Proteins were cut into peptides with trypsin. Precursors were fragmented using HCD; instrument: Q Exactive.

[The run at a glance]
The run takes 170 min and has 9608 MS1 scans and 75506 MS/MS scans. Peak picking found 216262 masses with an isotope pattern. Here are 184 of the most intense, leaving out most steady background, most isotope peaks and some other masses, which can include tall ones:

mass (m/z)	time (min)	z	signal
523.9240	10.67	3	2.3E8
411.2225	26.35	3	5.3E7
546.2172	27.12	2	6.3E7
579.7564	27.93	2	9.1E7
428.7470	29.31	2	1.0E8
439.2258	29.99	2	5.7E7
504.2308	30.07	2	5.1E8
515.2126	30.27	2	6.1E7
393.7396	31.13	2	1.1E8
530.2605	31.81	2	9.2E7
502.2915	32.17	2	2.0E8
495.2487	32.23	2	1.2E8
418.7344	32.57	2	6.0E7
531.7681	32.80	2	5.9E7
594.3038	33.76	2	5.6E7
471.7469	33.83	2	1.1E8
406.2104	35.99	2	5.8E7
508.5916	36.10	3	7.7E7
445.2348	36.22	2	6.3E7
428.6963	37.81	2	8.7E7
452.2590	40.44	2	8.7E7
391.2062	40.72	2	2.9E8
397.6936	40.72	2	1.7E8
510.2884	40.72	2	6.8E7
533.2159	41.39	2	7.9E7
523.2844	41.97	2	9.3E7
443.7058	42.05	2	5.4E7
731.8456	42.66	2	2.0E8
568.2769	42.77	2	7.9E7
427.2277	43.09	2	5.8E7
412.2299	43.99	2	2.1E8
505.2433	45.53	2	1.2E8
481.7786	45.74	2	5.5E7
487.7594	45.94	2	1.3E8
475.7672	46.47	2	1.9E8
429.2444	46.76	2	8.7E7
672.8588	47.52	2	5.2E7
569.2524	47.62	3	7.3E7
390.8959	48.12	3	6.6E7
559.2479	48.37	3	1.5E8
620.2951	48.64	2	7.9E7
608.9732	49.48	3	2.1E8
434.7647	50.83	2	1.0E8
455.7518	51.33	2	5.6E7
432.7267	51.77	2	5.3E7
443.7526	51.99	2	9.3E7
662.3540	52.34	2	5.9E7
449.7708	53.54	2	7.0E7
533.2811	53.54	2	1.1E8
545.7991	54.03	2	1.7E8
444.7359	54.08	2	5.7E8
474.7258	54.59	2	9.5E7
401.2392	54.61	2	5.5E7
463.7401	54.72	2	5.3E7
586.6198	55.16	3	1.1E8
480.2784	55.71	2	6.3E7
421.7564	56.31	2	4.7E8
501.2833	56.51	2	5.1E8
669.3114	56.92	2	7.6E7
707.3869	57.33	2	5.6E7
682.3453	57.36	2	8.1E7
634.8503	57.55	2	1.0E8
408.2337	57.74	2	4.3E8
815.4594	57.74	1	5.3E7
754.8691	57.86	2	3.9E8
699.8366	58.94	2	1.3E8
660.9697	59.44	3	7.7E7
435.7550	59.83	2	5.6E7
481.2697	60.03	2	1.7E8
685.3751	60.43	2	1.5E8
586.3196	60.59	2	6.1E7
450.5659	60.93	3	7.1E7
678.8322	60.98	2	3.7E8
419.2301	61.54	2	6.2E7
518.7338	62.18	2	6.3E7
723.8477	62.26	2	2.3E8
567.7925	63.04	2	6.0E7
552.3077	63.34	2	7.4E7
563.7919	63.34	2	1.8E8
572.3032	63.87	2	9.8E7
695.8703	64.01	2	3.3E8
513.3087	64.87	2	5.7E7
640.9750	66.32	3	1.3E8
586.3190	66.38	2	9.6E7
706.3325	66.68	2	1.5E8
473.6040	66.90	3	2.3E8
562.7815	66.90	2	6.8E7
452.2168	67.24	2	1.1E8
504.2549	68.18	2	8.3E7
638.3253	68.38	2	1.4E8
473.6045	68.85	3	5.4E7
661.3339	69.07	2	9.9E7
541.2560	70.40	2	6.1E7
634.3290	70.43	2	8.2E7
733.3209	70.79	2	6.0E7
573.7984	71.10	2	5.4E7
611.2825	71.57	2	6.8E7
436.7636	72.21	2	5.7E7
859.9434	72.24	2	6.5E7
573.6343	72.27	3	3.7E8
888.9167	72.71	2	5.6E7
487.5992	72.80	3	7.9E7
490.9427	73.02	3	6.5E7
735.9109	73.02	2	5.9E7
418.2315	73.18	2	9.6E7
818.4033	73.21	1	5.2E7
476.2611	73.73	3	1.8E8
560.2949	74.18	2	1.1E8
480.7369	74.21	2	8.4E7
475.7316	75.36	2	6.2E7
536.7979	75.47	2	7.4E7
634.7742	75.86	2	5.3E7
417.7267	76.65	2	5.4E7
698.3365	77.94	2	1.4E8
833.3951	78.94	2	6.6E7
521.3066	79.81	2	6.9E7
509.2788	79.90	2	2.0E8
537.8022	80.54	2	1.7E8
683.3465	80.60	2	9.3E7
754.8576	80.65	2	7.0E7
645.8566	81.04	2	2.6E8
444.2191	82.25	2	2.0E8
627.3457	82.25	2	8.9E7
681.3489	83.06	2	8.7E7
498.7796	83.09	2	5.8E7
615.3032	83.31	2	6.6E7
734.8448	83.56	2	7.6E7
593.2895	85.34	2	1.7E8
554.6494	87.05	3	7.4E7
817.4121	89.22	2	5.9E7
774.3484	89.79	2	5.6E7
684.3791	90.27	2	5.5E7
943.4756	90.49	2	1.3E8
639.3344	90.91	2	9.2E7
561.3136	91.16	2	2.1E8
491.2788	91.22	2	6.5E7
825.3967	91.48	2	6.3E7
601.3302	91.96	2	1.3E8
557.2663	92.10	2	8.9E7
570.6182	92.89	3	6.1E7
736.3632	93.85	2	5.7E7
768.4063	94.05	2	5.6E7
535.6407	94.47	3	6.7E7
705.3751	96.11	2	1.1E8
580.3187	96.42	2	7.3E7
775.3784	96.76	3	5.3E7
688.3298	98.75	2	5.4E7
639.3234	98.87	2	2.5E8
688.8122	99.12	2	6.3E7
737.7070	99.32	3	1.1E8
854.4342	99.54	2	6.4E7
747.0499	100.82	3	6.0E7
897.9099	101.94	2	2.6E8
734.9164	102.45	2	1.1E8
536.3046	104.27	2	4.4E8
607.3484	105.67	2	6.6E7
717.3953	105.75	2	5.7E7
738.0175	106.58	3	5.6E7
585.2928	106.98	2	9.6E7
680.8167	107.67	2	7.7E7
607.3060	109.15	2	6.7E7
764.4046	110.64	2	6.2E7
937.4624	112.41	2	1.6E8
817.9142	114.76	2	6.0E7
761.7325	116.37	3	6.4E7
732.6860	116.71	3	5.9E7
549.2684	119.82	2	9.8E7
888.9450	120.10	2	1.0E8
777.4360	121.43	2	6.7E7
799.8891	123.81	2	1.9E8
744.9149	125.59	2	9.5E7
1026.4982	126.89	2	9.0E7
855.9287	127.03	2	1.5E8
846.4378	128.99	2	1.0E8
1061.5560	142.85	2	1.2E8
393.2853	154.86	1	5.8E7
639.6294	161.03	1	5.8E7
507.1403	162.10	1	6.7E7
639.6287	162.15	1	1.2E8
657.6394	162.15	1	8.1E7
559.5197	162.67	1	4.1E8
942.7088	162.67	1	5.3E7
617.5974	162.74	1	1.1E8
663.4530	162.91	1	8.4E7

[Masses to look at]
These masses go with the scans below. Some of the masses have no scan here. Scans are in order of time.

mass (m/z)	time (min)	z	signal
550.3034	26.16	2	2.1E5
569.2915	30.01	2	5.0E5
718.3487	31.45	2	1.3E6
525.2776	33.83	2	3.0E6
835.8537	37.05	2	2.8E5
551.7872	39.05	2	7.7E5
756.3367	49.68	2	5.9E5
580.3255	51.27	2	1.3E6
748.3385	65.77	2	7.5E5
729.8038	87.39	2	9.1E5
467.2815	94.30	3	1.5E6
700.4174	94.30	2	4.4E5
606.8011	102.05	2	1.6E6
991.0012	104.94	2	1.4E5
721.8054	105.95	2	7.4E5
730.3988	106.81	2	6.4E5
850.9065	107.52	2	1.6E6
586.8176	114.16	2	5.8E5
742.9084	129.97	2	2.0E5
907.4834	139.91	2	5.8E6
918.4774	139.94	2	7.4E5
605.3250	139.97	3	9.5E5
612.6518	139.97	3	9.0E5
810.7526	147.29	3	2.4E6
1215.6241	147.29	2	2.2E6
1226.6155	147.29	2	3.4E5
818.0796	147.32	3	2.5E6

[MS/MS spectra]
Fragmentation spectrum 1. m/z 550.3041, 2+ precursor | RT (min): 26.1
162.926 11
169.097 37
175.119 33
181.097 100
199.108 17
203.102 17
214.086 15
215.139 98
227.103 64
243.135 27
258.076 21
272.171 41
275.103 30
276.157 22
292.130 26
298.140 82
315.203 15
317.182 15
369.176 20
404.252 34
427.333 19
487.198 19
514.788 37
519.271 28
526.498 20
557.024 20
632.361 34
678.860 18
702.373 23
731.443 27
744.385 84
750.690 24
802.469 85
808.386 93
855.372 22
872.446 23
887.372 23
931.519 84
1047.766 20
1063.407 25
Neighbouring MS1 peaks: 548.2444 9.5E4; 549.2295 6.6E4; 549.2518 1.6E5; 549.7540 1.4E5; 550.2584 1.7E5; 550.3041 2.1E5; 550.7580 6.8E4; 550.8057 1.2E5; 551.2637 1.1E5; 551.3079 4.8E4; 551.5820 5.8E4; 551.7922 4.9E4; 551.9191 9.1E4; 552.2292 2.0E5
Plausible peptides:
1. APEAVIDKEK - 0.99
Matched peaks:
y2	276.16
y3	404.25
y4	519.27
y5	632.36
y6	731.44
y7	802.47
y8	931.52
y9²⁺	514.79
b2	169.10
b3	298.14
b4	369.18

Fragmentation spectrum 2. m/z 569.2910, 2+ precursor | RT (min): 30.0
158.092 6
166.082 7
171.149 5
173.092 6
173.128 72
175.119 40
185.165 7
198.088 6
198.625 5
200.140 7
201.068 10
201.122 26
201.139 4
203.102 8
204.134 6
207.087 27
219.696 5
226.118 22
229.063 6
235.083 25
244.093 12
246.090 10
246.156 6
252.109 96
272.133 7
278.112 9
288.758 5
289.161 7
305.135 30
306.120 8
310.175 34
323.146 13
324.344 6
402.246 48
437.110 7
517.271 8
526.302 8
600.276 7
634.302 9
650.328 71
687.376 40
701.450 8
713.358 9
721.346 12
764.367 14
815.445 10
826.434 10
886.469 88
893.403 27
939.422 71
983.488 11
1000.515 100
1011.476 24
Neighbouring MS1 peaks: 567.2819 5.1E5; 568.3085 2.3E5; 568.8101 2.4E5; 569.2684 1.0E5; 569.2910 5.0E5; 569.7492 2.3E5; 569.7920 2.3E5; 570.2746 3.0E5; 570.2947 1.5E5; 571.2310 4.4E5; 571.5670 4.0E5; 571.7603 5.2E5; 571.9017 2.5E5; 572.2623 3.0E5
Plausible peptides:
1. HNAQGIDINR - 0.99
Matched peaks:
y1	175.12
y2	289.16
y3	402.25
y4	517.27
y6	687.38
y7	815.45
y8	886.47
y9	1000.52
b2	252.11
b3	323.15
y1-NH3	158.09
y2-NH3	272.13
y9-NH3	983.49
b2-NH3	235.08
b3-H2O	305.14
b3-NH3	306.12

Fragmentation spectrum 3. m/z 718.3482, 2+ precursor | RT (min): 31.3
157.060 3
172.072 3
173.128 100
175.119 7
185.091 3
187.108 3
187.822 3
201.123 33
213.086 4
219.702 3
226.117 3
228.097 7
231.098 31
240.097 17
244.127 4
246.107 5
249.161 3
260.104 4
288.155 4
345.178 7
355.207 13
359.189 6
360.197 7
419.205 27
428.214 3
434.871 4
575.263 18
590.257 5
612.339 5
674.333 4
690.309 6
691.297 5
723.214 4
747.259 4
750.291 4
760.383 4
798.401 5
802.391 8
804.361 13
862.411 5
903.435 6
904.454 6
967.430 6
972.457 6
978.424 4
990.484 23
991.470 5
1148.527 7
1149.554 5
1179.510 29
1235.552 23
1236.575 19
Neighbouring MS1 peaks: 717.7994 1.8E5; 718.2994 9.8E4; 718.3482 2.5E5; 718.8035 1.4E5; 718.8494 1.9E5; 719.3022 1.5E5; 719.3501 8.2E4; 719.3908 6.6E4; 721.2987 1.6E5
Plausible peptides:
1. TVSSASTGAVTDKPD - 0.99
Matched peaks:
y2	231.10
y3	359.19
y5	575.26
y6	674.33
y8	802.39
y9	903.44
y10	990.48
y12	1148.53
y13	1235.55
b2	201.12
b3	288.16
y2-H2O	213.09
y10-H2O	972.46
b5-H2O	428.21
a2	173.13
int. VS	187.11
int. SSA-H2O	228.10
int. DK	244.13
int. SSA	246.11
int. TDK	345.18

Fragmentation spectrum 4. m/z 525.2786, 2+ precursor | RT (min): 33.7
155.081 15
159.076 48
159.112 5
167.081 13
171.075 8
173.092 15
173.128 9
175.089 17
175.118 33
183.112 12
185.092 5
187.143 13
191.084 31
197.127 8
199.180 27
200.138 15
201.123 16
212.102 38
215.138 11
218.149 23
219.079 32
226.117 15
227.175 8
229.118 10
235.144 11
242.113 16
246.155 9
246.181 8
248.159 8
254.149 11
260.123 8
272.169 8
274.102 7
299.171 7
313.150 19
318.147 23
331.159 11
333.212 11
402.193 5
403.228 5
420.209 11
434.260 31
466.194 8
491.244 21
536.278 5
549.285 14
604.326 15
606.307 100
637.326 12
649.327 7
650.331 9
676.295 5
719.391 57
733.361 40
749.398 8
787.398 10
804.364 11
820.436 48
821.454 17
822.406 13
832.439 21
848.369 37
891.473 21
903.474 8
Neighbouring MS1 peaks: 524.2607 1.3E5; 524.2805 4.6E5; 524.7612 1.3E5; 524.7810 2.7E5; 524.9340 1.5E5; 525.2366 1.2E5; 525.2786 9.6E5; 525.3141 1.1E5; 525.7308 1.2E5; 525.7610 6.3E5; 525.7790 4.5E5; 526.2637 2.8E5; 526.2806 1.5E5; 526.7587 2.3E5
Plausible peptides:
1. ASATLGDTSVK - 0.99
Matched peaks:
y2	246.18
y3	333.21
y4	434.26
y5	549.29
y6	606.31
y7	719.39
y8	820.44
y9	891.47
b2	159.08
b4	331.16
b9	804.36
b3-H2O	212.10
b4-H2O	313.15
int. SAT-H2O	242.11
int. SAT	260.12
int. GDT	274.10

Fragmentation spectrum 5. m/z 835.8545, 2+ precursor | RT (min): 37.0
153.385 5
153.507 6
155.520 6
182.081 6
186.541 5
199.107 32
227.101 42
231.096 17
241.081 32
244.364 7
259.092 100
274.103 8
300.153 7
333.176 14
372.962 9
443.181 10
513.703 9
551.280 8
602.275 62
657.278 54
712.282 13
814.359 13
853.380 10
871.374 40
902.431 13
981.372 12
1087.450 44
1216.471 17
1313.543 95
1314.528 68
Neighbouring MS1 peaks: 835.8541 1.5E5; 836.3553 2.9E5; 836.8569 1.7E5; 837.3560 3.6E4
Plausible peptides:
1. EEVPESEGPDGPDGEK - 0.90
Matched peaks:
y3	333.18
y6	602.28
y8	814.36
y9	871.37
y11	1087.45
y13	1313.54
y13²⁺	657.28
b2	259.09
b2-H2O	241.08
a2	231.10
int. PE-CO	199.11
int. PE	227.10
int. SEG	274.10

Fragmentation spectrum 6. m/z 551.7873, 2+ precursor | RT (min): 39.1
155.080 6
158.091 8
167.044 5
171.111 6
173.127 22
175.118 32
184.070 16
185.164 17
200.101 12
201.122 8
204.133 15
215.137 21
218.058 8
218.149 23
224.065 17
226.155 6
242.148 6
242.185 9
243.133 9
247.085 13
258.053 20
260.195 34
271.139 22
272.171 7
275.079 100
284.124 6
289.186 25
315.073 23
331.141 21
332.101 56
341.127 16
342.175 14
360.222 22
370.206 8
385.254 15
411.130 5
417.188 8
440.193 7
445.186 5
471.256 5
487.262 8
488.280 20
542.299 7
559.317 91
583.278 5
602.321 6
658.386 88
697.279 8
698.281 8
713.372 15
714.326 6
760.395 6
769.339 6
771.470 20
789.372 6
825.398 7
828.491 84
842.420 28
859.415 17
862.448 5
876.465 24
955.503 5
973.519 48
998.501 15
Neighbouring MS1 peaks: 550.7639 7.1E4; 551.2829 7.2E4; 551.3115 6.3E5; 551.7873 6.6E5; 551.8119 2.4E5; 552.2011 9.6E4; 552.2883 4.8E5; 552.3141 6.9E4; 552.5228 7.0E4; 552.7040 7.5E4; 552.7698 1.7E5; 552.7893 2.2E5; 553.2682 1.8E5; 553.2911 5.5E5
Plausible peptides:
1. NC(+57.02)GLVAQAAAK - 0.99
Matched peaks:
y2	218.15
y3	289.19
y4	360.22
y5	488.28
y6	559.32
y7	658.39
y8	771.47
y9	828.49
b2	275.08
b3	332.10
b4	445.19
y2-NH3	201.12
y5-NH3	471.26
b2-NH3	258.05
b3-NH3	315.07
a2	247.09
a4	417.19
int. GL	171.11
int. AQ	200.10
int. C(+57.02)G	218.06
int. AQA	271.14
int. C(+57.02)GL	331.14
int. AQAA	342.18
int. VAQA	370.21

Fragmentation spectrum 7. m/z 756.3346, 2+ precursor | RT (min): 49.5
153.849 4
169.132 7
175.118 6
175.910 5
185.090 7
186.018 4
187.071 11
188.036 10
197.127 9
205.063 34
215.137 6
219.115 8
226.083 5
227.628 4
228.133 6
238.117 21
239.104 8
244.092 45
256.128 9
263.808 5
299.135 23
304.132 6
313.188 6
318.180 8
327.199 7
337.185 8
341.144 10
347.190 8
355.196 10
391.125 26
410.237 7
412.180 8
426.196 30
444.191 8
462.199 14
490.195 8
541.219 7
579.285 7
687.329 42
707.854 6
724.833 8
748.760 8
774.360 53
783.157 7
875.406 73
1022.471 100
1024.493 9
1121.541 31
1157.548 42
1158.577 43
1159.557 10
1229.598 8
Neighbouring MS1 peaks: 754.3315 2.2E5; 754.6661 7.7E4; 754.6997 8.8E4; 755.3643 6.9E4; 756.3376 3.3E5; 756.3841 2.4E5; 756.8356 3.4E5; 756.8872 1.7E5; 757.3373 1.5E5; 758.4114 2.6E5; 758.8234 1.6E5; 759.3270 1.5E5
Plausible peptides:
1. GEGM(+15.99)VFTSPNEAEK - 0.99
Matched peaks:
y3	347.19
y6	687.33
y7	774.36
y8	875.41
y9	1022.47
y10	1121.54
b2	187.07
b3	244.09
b4	391.13
b5	490.20
b3-H2O	226.08
b5-CH4SO	426.20
a5	462.20
int. SP	185.09
int. GM(+15.99)	205.06
int. SPN	299.14
int. GM(+15.99)V	304.13
int. PNE	341.14
int. PNEA	412.18
int. PNEAE	541.22

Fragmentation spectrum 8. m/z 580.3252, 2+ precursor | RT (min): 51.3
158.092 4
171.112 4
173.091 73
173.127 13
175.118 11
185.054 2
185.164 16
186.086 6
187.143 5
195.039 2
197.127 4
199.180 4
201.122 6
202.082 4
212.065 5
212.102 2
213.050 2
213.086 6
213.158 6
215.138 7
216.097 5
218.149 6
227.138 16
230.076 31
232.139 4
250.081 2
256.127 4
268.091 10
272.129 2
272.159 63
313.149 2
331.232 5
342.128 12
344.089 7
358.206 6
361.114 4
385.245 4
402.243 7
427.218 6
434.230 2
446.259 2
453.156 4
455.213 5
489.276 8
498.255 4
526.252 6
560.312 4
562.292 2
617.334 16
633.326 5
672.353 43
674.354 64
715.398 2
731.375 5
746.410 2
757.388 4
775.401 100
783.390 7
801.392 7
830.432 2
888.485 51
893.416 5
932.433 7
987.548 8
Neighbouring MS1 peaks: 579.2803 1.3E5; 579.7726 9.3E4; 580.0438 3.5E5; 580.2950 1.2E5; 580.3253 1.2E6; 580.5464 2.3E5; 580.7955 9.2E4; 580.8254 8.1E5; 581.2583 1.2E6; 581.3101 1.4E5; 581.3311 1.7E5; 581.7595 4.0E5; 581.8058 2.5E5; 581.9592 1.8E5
Plausible peptides:
1. TAVITGGASGLGR - 0.65
2. TAIVTGGASGLGR - 0.10
The order of two neighbouring residues is in doubt.
Matched peaks (top candidate):
y1	175.12
y2	232.14
y4	402.24
y5	489.28
y6	560.31
y7	617.33
y8	674.35
y9	775.40
y10	888.49
y11	987.55
b2	173.09
b3	272.16
b4	385.25
y1-NH3	158.09
y9-H2O	757.39
int. AV	171.11
int. VI-CO	185.16
int. GGA	186.09
int. IT-CO	187.14
int. IT-H2O	197.13
int. VI	213.16
int. IT	215.14
int. TGG	216.10

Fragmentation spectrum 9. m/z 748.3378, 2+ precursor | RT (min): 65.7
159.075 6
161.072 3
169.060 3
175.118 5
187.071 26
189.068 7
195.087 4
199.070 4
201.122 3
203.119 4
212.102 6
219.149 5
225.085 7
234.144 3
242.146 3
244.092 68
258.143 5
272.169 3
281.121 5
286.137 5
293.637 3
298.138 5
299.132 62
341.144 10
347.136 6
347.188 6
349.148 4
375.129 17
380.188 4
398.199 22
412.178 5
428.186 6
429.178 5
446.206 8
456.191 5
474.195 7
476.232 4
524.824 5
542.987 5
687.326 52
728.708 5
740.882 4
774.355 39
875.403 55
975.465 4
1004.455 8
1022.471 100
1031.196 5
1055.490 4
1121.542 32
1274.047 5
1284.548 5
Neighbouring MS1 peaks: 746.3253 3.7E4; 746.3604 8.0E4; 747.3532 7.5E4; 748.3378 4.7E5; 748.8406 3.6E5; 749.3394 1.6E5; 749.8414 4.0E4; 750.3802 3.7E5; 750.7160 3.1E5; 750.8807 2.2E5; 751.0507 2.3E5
Relative to scan 7, the neutral mass is about 15.99 Da lighter. The peaks in common include scan 7's b2, b3, y3, y6, y7, y8, y9 and y10. Moved by the same mass: that scan's b4 to 375.13, b5 to 474.20.
Plausible peptides:
1. GEGMVFTSPNEAEK - 0.99
Matched peaks:
y3	347.19
y4	476.23
y6	687.33
y7	774.36
y8	875.40
y9	1022.47
y10	1121.54
b2	187.07
b3	244.09
b4	375.13
b5	474.20
y2-H2O	258.14
y9-H2O	1004.46
b2-H2O	169.06
b5-H2O	456.19
a2	159.08
a4	347.14
a5	446.21
int. GM-CO	161.07
int. GM	189.07
int. PN	212.10
int. SPN-H2O	281.12
int. TSP	286.14
int. SPN	299.13
int. PNE	341.14
int. PNEA	412.18

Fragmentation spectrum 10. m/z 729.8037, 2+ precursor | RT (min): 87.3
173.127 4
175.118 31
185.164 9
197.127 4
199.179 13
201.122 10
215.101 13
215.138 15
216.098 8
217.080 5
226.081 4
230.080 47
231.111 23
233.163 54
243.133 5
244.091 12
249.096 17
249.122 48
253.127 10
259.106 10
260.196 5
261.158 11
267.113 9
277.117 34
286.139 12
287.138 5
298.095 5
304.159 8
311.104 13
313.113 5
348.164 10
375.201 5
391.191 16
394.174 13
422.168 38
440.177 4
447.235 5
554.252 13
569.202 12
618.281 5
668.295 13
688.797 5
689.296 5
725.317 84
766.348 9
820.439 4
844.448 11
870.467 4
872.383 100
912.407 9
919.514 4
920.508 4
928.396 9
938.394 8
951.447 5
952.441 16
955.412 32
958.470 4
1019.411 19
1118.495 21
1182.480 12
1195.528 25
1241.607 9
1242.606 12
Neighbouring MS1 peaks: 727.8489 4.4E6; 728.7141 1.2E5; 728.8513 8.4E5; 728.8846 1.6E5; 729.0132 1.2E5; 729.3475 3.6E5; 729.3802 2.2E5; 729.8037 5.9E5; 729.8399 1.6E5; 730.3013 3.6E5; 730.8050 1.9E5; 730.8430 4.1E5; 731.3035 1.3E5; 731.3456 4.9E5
Plausible peptides:
1. EFYM(+15.99)FGNYSER - 0.99
Matched peaks:
y1	175.12
y2	304.16
y3	391.19
y4	554.25
y5	668.30
y6	725.32
y7	872.38
y8	1019.41
y9	1182.48
b2	277.12
b3	440.18
b2-H2O	259.11
b3-H2O	422.17
b4-H2O	569.20
a2	249.12
int. SE	217.08
int. YM(+15.99)	311.10

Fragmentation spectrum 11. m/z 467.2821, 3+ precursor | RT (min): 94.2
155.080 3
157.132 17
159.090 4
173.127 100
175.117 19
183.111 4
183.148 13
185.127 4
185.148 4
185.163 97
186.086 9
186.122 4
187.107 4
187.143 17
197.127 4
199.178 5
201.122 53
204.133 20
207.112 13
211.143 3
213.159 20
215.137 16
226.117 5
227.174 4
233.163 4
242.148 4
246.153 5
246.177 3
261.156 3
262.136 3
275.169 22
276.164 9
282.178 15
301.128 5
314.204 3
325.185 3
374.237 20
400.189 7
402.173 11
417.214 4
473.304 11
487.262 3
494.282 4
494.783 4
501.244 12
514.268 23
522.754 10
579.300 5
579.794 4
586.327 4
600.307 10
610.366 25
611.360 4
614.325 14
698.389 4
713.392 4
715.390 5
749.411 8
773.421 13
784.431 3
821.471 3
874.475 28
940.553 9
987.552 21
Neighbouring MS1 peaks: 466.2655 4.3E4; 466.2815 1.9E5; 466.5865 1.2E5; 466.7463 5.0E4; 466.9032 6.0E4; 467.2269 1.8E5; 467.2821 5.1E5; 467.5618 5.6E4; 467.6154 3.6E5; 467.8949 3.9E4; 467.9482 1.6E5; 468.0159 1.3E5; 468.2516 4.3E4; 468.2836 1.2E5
Plausible peptides:
1. LVSILTYHVVAGK - 0.99
Matched peaks:
y2	204.13
y3	275.17
y4	374.24
y5	473.30
y6	610.37
y7	773.42
y8	874.48
y9	987.55
y9²⁺	494.28
b2	213.16
y2-H2O	186.12
y2-NH3	187.11
b3-H2O	282.18
a2	185.16
int. SIL	314.20
int. TYH	402.17
int. TYHV	501.24
y9²⁺ iso1	494.78

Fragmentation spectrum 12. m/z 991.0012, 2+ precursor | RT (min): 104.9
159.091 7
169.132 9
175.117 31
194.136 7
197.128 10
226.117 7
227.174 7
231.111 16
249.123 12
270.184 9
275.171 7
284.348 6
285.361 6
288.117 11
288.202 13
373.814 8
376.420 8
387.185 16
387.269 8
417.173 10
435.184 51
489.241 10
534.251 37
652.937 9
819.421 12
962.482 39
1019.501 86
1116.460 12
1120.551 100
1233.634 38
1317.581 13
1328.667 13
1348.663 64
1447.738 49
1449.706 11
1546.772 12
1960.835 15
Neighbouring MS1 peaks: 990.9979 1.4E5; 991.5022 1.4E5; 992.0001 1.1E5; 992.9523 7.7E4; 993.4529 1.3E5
Plausible peptides:
1. FTADVVDLTGGSSSQEVLR - 0.99
Matched peaks:
y1	175.12
y2	288.20
y3	387.27
y11	1120.55
y12	1233.63
y13	1348.66
y14	1447.74
b2	249.12
b4	435.18
b5	534.25
b9	962.48
b10	1019.50
b2-H2O	231.11
b4-H2O	417.17
int. TAD	288.12
int. TADV	387.19

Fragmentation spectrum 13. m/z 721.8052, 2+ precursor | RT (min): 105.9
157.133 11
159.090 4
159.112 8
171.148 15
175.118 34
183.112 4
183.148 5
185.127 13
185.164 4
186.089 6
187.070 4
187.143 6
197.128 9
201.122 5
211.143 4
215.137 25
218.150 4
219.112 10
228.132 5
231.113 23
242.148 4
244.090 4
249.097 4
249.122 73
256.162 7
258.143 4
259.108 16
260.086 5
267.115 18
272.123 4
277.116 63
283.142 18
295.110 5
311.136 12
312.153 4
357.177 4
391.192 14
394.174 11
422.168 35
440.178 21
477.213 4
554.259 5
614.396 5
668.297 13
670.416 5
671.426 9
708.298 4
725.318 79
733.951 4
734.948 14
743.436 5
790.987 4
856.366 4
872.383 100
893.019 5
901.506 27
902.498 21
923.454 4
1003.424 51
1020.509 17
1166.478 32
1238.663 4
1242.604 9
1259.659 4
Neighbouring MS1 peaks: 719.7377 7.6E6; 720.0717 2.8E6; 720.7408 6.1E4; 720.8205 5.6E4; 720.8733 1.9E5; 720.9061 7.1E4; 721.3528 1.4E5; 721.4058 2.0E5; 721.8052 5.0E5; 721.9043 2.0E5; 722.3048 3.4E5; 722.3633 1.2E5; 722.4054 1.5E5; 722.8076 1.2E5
Against scan 10, this peptide measures about 16.00 Da lighter. Recurring here: scan 10's b2, b3, y1, y3, y4, y5, y6 and y7. Shifted by that mass: that scan's y8 to 1003.42, y9 to 1166.48.
Plausible peptides:
1. EFYMFGNYSER - 0.99
Matched peaks:
y1	175.12
y3	391.19
y4	554.26
y5	668.30
y6	725.32
y7	872.38
y8	1003.42
y9	1166.48
b2	277.12
b3	440.18
b2-H2O	259.11
b3-H2O	422.17
a2	249.12
int. YM-CO	267.12
int. FY-CO	283.14
int. YM	295.11
int. FY	311.14

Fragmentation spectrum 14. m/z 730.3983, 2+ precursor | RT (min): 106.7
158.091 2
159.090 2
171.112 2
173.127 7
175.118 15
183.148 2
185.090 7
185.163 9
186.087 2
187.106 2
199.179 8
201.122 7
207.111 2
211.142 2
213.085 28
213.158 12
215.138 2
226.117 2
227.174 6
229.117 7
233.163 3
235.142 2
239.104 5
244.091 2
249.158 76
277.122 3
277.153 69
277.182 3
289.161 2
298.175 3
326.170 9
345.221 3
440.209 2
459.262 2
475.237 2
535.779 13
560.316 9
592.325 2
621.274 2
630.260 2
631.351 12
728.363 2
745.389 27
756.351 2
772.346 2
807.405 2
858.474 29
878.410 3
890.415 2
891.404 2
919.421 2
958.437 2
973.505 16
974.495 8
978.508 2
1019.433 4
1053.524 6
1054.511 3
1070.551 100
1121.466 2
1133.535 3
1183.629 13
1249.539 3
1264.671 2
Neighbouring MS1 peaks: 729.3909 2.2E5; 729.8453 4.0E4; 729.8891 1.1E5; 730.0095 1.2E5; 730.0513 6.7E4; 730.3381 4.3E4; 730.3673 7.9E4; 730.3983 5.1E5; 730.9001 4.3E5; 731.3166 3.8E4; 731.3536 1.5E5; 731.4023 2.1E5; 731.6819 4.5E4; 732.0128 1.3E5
Plausible peptides:
1. LYLPDINATNGLR - 0.99
Matched peaks:
y1	175.12
y3	345.22
y4	459.26
y5	560.32
y6	631.35
y7	745.39
y8	858.47
y9	973.51
y10	1070.55
y10²⁺	535.78
y11	1183.63
y11²⁺	592.33
b2	277.15
y1-NH3	158.09
y7-NH3	728.36
y10-NH3	1053.52
a2	249.16
int. GL	171.11
int. LP-CO	183.15
int. PD-CO	185.09
int. NA	186.09
int. DI-CO	201.12
int. LP	211.14
int. PD	213.09
int. DI	229.12
int. LPD	326.17
int. PDIN	440.21

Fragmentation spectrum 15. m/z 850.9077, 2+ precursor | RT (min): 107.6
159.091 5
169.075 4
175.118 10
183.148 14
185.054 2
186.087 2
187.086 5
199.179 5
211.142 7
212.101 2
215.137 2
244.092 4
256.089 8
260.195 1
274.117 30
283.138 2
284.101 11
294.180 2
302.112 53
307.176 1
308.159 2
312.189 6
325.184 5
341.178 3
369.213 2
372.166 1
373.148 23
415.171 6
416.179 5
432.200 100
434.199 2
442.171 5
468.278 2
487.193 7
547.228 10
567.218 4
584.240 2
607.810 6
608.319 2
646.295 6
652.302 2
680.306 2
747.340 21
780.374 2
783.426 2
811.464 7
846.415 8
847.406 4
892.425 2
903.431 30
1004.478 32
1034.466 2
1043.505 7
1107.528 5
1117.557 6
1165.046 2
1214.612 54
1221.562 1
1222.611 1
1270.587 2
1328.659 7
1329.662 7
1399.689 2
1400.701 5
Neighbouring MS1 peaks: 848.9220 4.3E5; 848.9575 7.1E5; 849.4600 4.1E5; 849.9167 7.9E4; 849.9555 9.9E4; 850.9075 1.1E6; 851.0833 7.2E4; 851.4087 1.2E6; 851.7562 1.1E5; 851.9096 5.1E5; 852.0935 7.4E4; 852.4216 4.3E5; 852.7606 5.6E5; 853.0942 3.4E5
Plausible peptides:
1. DWANPITGVTVDPC(+57.02)R - 0.99
Matched peaks:
y1	175.12
y3	432.20
y4	547.23
y5	646.30
y6	747.34
y7	846.42
y8	903.43
y9	1004.48
y10	1117.56
y11	1214.61
y11²⁺	607.81
y12	1328.66
y13	1399.69
b2	302.11
b3	373.15
b4	487.19
b5	584.24
y3-NH3	415.17
b2-H2O	284.10
b5-NH3	567.22
b6-NH3	680.31
a2	274.12
int. PI-CO	183.15
int. AN	186.09
int. PI	211.14
int. NP	212.10
int. IT	215.14
int. ANP	283.14
int. PIT-H2O	294.18
int. PIT	312.19
int. NPI	325.18
int. PITG	369.21
int. WAN	372.17
int. PITGV	468.28
imm(W)	159.09
y12 iso1	1329.66

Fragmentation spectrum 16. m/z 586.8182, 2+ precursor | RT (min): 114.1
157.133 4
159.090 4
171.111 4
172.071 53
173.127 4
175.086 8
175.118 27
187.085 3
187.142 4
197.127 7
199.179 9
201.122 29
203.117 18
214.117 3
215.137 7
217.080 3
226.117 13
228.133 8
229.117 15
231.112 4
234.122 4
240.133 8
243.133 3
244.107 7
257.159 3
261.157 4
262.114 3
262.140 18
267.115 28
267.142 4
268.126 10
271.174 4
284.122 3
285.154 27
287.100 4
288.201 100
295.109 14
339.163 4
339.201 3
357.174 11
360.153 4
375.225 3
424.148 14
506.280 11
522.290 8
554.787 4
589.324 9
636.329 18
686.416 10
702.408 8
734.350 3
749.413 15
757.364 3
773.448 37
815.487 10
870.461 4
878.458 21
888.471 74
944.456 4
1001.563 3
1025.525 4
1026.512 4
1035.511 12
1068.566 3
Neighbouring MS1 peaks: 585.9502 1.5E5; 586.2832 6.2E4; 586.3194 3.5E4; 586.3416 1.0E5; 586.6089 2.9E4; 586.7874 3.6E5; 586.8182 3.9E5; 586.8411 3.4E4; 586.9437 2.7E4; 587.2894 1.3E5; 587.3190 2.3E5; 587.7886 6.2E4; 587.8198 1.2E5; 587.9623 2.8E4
Plausible peptides:
1. NGIDSVLADIR - 0.99
Matched peaks:
y1	175.12
y2	288.20
y6	686.42
y7	773.45
y8	888.47
y9	1001.56
b2	172.07
b3	285.15
y2-NH3	271.17
y8-H2O	870.46
b3-H2O	267.14
b3-NH3	268.13
a3	257.16
int. GI	171.11
int. ID-CO	201.12
int. ID	229.12

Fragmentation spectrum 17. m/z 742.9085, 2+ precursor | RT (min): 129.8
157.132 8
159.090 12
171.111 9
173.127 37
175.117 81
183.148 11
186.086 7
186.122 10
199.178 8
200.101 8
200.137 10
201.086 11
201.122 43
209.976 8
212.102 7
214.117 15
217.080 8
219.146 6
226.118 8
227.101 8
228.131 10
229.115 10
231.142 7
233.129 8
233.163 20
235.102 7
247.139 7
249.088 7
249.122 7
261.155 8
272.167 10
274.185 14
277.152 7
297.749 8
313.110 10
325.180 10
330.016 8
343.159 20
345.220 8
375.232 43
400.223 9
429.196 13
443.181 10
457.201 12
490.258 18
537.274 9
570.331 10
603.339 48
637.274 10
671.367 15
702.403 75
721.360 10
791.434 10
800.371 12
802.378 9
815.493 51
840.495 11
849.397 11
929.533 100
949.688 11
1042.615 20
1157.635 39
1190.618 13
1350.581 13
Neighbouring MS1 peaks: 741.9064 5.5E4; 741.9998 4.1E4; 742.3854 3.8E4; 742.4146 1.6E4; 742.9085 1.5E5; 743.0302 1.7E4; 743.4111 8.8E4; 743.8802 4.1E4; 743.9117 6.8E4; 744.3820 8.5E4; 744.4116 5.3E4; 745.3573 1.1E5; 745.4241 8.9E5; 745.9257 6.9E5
Plausible peptides:
1. GGVNDLNLVIDSIR - 0.99
Matched peaks:
y1	175.12
y3	375.23
y4	490.26
y5	603.34
y6	702.40
y7	815.49
y8	929.53
y9	1042.62
y10	1157.64
b3	214.12
b5	443.18
a3	186.12
int. SI-CO	173.13
int. LN-CO	200.14
int. SI	201.12
int. LN	228.13
int. DL	229.12
int. NDL	343.16
int. NDLN	457.20

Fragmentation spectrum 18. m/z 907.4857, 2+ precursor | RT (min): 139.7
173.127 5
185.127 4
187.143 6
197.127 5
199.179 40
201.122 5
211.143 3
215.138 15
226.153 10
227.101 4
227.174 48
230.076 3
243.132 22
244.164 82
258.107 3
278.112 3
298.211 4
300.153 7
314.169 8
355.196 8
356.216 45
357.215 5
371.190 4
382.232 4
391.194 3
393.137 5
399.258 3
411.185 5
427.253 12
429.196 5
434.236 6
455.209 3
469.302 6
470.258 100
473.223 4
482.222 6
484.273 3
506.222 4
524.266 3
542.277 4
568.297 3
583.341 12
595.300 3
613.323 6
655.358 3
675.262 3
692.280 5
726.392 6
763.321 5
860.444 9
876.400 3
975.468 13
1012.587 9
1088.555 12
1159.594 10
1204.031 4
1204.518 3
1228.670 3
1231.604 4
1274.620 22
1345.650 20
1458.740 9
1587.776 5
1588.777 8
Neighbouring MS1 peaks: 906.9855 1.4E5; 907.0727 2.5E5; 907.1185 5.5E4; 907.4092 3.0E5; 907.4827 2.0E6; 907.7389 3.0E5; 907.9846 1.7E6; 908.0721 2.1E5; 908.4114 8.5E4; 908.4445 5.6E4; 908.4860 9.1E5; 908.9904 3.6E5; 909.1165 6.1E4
Plausible peptides:
1. ILELADALDNYIPEPK - 0.99
Matched peaks:
y2	244.16
y4	470.26
y5	583.34
y7	860.44
y8	975.47
y9	1088.56
y10	1159.59
y11	1274.62
y12	1345.65
y13	1458.74
y14	1587.78
b2	227.17
b3	356.22
b4	469.30
b6	655.36
b7	726.39
b11	1231.60
y2-H2O	226.15
y3-H2O	355.20
a2	199.18
int. LA	185.13
int. IP	211.14
int. LE-CO	215.14
int. PE	227.10
int. DN	230.08
int. LE	243.13
int. ADA	258.11
int. NY	278.11
int. LAD	300.15
int. ELA	314.17
int. LADA	371.19
int. NYI	391.19
int. DNY	393.14
int. LELA	427.25
int. ELAD	429.20
int. LDNY	506.22
y14 iso1	1588.78

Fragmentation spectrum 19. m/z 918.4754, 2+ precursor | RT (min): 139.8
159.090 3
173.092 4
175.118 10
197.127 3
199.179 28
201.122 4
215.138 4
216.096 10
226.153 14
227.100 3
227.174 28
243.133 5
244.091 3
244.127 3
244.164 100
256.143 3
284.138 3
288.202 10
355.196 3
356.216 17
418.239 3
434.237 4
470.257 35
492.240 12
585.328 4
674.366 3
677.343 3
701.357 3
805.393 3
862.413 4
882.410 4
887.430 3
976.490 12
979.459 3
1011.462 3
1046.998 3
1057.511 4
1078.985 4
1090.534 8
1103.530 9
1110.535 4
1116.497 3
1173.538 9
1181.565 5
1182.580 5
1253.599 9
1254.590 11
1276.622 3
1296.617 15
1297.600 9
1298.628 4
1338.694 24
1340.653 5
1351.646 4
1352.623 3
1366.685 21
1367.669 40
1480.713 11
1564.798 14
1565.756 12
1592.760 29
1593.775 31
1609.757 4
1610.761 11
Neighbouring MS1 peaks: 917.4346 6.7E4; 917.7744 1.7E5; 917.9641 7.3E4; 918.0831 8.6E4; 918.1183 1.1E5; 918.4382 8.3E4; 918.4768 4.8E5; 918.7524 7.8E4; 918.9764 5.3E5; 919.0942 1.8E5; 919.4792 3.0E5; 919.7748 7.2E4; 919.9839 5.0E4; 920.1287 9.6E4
Compared with scan 18, the neutral mass is about 21.98 Da heavier. The peaks in common include scan 18's b2, b3, y2 and y4. Moved by the same mass: scan 18's b11 to 1253.60, y9 to 1110.54, y10 to 1181.57, y11 to 1296.62, y13 to 1480.71.
Plausible peptides:
1. ILELADALDNYIPEPK and a sodium ion in place of a proton (+21.982 Da), position not fixed by the fragments - 0.90
Matched peaks:
y2	244.16
y4	470.26
y9	1110.54
y10	1181.57
y11	1296.62
y13	1480.71
y14	1609.76
y14²⁺	805.39
b2	227.17
b3	356.22
b9	976.49
b10	1090.53
b11	1253.60
b12	1366.69
b14	1592.76
y2-H2O	226.15
y3-H2O	355.20
y8-H2O	979.46
a2	199.18
int. LE-CO	215.14
int. PE	227.10
int. LE	243.13
b14 iso1	1593.78

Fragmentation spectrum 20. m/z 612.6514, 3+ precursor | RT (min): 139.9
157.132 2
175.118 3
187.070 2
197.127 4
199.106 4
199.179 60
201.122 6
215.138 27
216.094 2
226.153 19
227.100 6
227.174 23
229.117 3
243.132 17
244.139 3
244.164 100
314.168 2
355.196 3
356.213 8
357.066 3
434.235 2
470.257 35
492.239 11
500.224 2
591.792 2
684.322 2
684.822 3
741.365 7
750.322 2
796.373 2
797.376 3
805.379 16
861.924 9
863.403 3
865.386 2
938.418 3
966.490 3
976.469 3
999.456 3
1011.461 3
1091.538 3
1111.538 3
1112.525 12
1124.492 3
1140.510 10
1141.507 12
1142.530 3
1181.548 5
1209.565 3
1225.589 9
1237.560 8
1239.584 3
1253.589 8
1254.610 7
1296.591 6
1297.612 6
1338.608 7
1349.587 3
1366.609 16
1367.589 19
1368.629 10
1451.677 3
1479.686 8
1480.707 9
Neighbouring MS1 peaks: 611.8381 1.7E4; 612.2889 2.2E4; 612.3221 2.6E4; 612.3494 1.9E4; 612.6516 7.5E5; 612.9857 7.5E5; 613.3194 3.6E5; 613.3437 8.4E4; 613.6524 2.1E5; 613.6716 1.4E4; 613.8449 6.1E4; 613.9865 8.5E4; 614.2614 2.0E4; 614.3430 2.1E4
The same neutral mass as scan 19, in a different charge state and at about the same time. A modification may sit on another residue here, which would move the fragments between the two sites. Shared peaks include scan 19's b3, b9, b11, y2, y4, y11, y13 and y14²⁺.
Plausible peptides:
1. ILELADALDNYIPEPK, carrying a sodium ion in place of a proton (+21.982 Da) at an undetermined site - 0.90
Matched peaks:
y2	244.16
y4	470.26
y11	1296.59
y12²⁺	684.32
y13	1480.71
y14²⁺	805.38
y15²⁺	861.92
b2	227.17
b3	356.21
b9	976.47
b11	1253.59
y2-H2O	226.15
y3-H2O	355.20
y14-H2O²⁺	796.37
a2	199.18
a11	1225.59
int. PE-CO	199.11
int. LD-CO	201.12
int. LE-CO	215.14
int. PE	227.10
int. LD	229.12
int. LE	243.13
int. ELA	314.17
y12²⁺ iso1	684.82

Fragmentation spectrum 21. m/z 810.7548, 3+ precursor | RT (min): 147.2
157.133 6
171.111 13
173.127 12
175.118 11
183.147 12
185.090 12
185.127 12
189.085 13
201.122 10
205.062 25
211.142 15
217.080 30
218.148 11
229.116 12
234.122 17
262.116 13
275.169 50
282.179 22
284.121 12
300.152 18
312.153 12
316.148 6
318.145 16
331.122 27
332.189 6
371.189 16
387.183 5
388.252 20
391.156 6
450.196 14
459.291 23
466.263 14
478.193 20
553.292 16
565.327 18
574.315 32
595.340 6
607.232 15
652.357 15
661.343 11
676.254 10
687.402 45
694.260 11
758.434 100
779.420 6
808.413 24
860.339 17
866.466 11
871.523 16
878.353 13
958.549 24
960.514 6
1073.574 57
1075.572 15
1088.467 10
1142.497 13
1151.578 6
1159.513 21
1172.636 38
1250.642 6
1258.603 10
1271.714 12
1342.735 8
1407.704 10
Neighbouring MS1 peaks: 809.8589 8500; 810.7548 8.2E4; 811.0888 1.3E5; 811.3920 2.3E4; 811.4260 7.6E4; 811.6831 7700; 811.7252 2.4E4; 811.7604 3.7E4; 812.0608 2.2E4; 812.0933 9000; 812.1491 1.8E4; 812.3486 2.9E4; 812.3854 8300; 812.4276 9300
Plausible peptides:
1. SENFESPSPLAVVDSIAIDAIGAK - 0.99
Matched peaks:
y2	218.15
y3	275.17
y4	388.25
y5	459.29
y6	574.32
y7	687.40
y8	758.43
y9	871.52
y10	958.55
y11	1073.57
y12	1172.64
y13	1271.71
y14	1342.74
b2	217.08
b3	331.12
b4	478.19
b5	607.23
b6	694.26
b8	878.35
b10	1088.47
b11	1159.51
b12	1258.60
y2-NH3	201.12
b6-H2O	676.25
b8-H2O	860.34
b11-NH3	1142.50
a2	189.09
a4	450.20
int. LA-CO	157.13
int. AV	171.11
int. PL-CO	183.15
int. SP	185.09
int. LA	185.13
int. PL	211.14
int. ID	229.12
int. NF-CO	234.12
int. NF	262.12
int. PLA	282.18
int. AID	300.15
int. DSI	316.15
int. AIDA	371.19
int. DSIA	387.18
int. ENF	391.16
int. PSPLA	466.26
int. PSPLAV	565.33
int. PLAVVD	595.34

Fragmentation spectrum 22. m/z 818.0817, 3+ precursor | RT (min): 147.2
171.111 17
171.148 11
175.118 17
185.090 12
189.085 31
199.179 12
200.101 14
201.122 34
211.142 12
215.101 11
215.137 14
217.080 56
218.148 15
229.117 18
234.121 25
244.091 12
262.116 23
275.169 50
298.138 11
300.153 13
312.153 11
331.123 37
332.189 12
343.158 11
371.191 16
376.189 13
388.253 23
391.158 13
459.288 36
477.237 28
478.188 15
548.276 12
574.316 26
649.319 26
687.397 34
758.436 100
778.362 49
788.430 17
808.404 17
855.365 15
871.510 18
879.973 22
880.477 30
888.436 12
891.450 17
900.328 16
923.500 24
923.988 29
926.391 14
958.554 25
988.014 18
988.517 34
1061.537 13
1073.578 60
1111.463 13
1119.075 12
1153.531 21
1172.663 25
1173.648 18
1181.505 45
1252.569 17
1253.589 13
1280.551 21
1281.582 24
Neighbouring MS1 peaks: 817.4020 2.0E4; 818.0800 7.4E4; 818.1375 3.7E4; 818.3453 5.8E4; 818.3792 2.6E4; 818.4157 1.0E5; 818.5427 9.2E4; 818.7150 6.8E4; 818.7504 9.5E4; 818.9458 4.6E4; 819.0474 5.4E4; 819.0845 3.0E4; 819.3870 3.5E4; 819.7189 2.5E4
Plausible peptides: unidentified

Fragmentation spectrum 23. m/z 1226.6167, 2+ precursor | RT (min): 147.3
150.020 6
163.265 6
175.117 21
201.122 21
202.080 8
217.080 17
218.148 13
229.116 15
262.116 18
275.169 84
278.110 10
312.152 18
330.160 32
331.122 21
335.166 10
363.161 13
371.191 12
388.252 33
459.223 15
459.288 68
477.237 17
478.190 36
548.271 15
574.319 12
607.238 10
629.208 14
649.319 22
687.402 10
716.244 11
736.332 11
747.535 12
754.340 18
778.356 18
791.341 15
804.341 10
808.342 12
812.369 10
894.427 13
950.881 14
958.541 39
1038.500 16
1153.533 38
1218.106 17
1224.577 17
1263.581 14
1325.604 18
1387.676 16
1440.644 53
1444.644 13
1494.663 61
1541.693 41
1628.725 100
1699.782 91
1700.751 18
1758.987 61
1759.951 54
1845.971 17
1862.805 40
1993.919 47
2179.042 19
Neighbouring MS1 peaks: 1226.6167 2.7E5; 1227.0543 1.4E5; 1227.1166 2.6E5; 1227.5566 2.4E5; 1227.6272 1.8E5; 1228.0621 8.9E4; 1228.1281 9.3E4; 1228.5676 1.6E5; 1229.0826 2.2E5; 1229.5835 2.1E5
Compared with scan 21, the neutral mass is about 21.98 Da heavier. Shared peaks include that scan's b5, y2, y3, y4, y5, y6, y7 and y10.
Plausible peptides:
1. SENFESPSPLAVVDSIAIDAIGAK, carrying a sodium ion in place of a proton (+21.982 Da) at an undetermined site - 0.90
Matched peaks:
y2	218.15
y3	275.17
y4	388.25
y5	459.29
y6	574.32
y7	687.40
y10	958.54
y19	1845.97
b2	217.08
b3	331.12
b4	478.19
b5	607.24
b14	1494.66
b19	1993.92
y2-NH3	201.12
p-NH3²⁺	1218.11
int. AIDA	371.19

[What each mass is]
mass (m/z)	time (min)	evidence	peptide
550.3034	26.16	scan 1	APEAVIDKEK
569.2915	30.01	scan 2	HNAQGIDINR
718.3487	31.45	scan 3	TVSSASTGAVTDKPD
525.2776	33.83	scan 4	ASATLGDTSVK
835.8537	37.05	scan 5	EEVPESEGPDGPDGEK
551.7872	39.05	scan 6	NC(+57.02)GLVAQAAAK
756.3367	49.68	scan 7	GEGM(+15.99)VFTSPNEAEK
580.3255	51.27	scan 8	TAVITGGASGLGR (uncertain)
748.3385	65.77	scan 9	GEGMVFTSPNEAEK
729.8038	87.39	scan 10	EFYM(+15.99)FGNYSER
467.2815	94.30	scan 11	LVSILTYHVVAGK
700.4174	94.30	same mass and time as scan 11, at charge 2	LVSILTYHVVAGK
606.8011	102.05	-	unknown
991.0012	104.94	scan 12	FTADVVDLTGGSSSQEVLR
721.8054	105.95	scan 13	EFYMFGNYSER
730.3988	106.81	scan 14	LYLPDINATNGLR
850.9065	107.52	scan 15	DWANPITGVTVDPC(+57.02)R
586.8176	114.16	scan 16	NGIDSVLADIR
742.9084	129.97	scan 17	GGVNDLNLVIDSIR
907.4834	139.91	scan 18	ILELADALDNYIPEPK
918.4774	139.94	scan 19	ILELADALDNYIPEPK, carrying a sodium ion in place of a proton (+21.982 Da) at an undetermined site
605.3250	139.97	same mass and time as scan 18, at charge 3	ILELADALDNYIPEPK
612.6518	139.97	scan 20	ILELADALDNYIPEPK and a sodium ion in place of a proton (+21.982 Da), position not fixed by the fragments
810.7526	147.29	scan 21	SENFESPSPLAVVDSIAIDAIGAK
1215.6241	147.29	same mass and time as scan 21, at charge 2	SENFESPSPLAVVDSIAIDAIGAK
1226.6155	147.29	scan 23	SENFESPSPLAVVDSIAIDAIGAK with a sodium ion in place of a proton (+21.982 Da); the site is not settled
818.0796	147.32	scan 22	unknown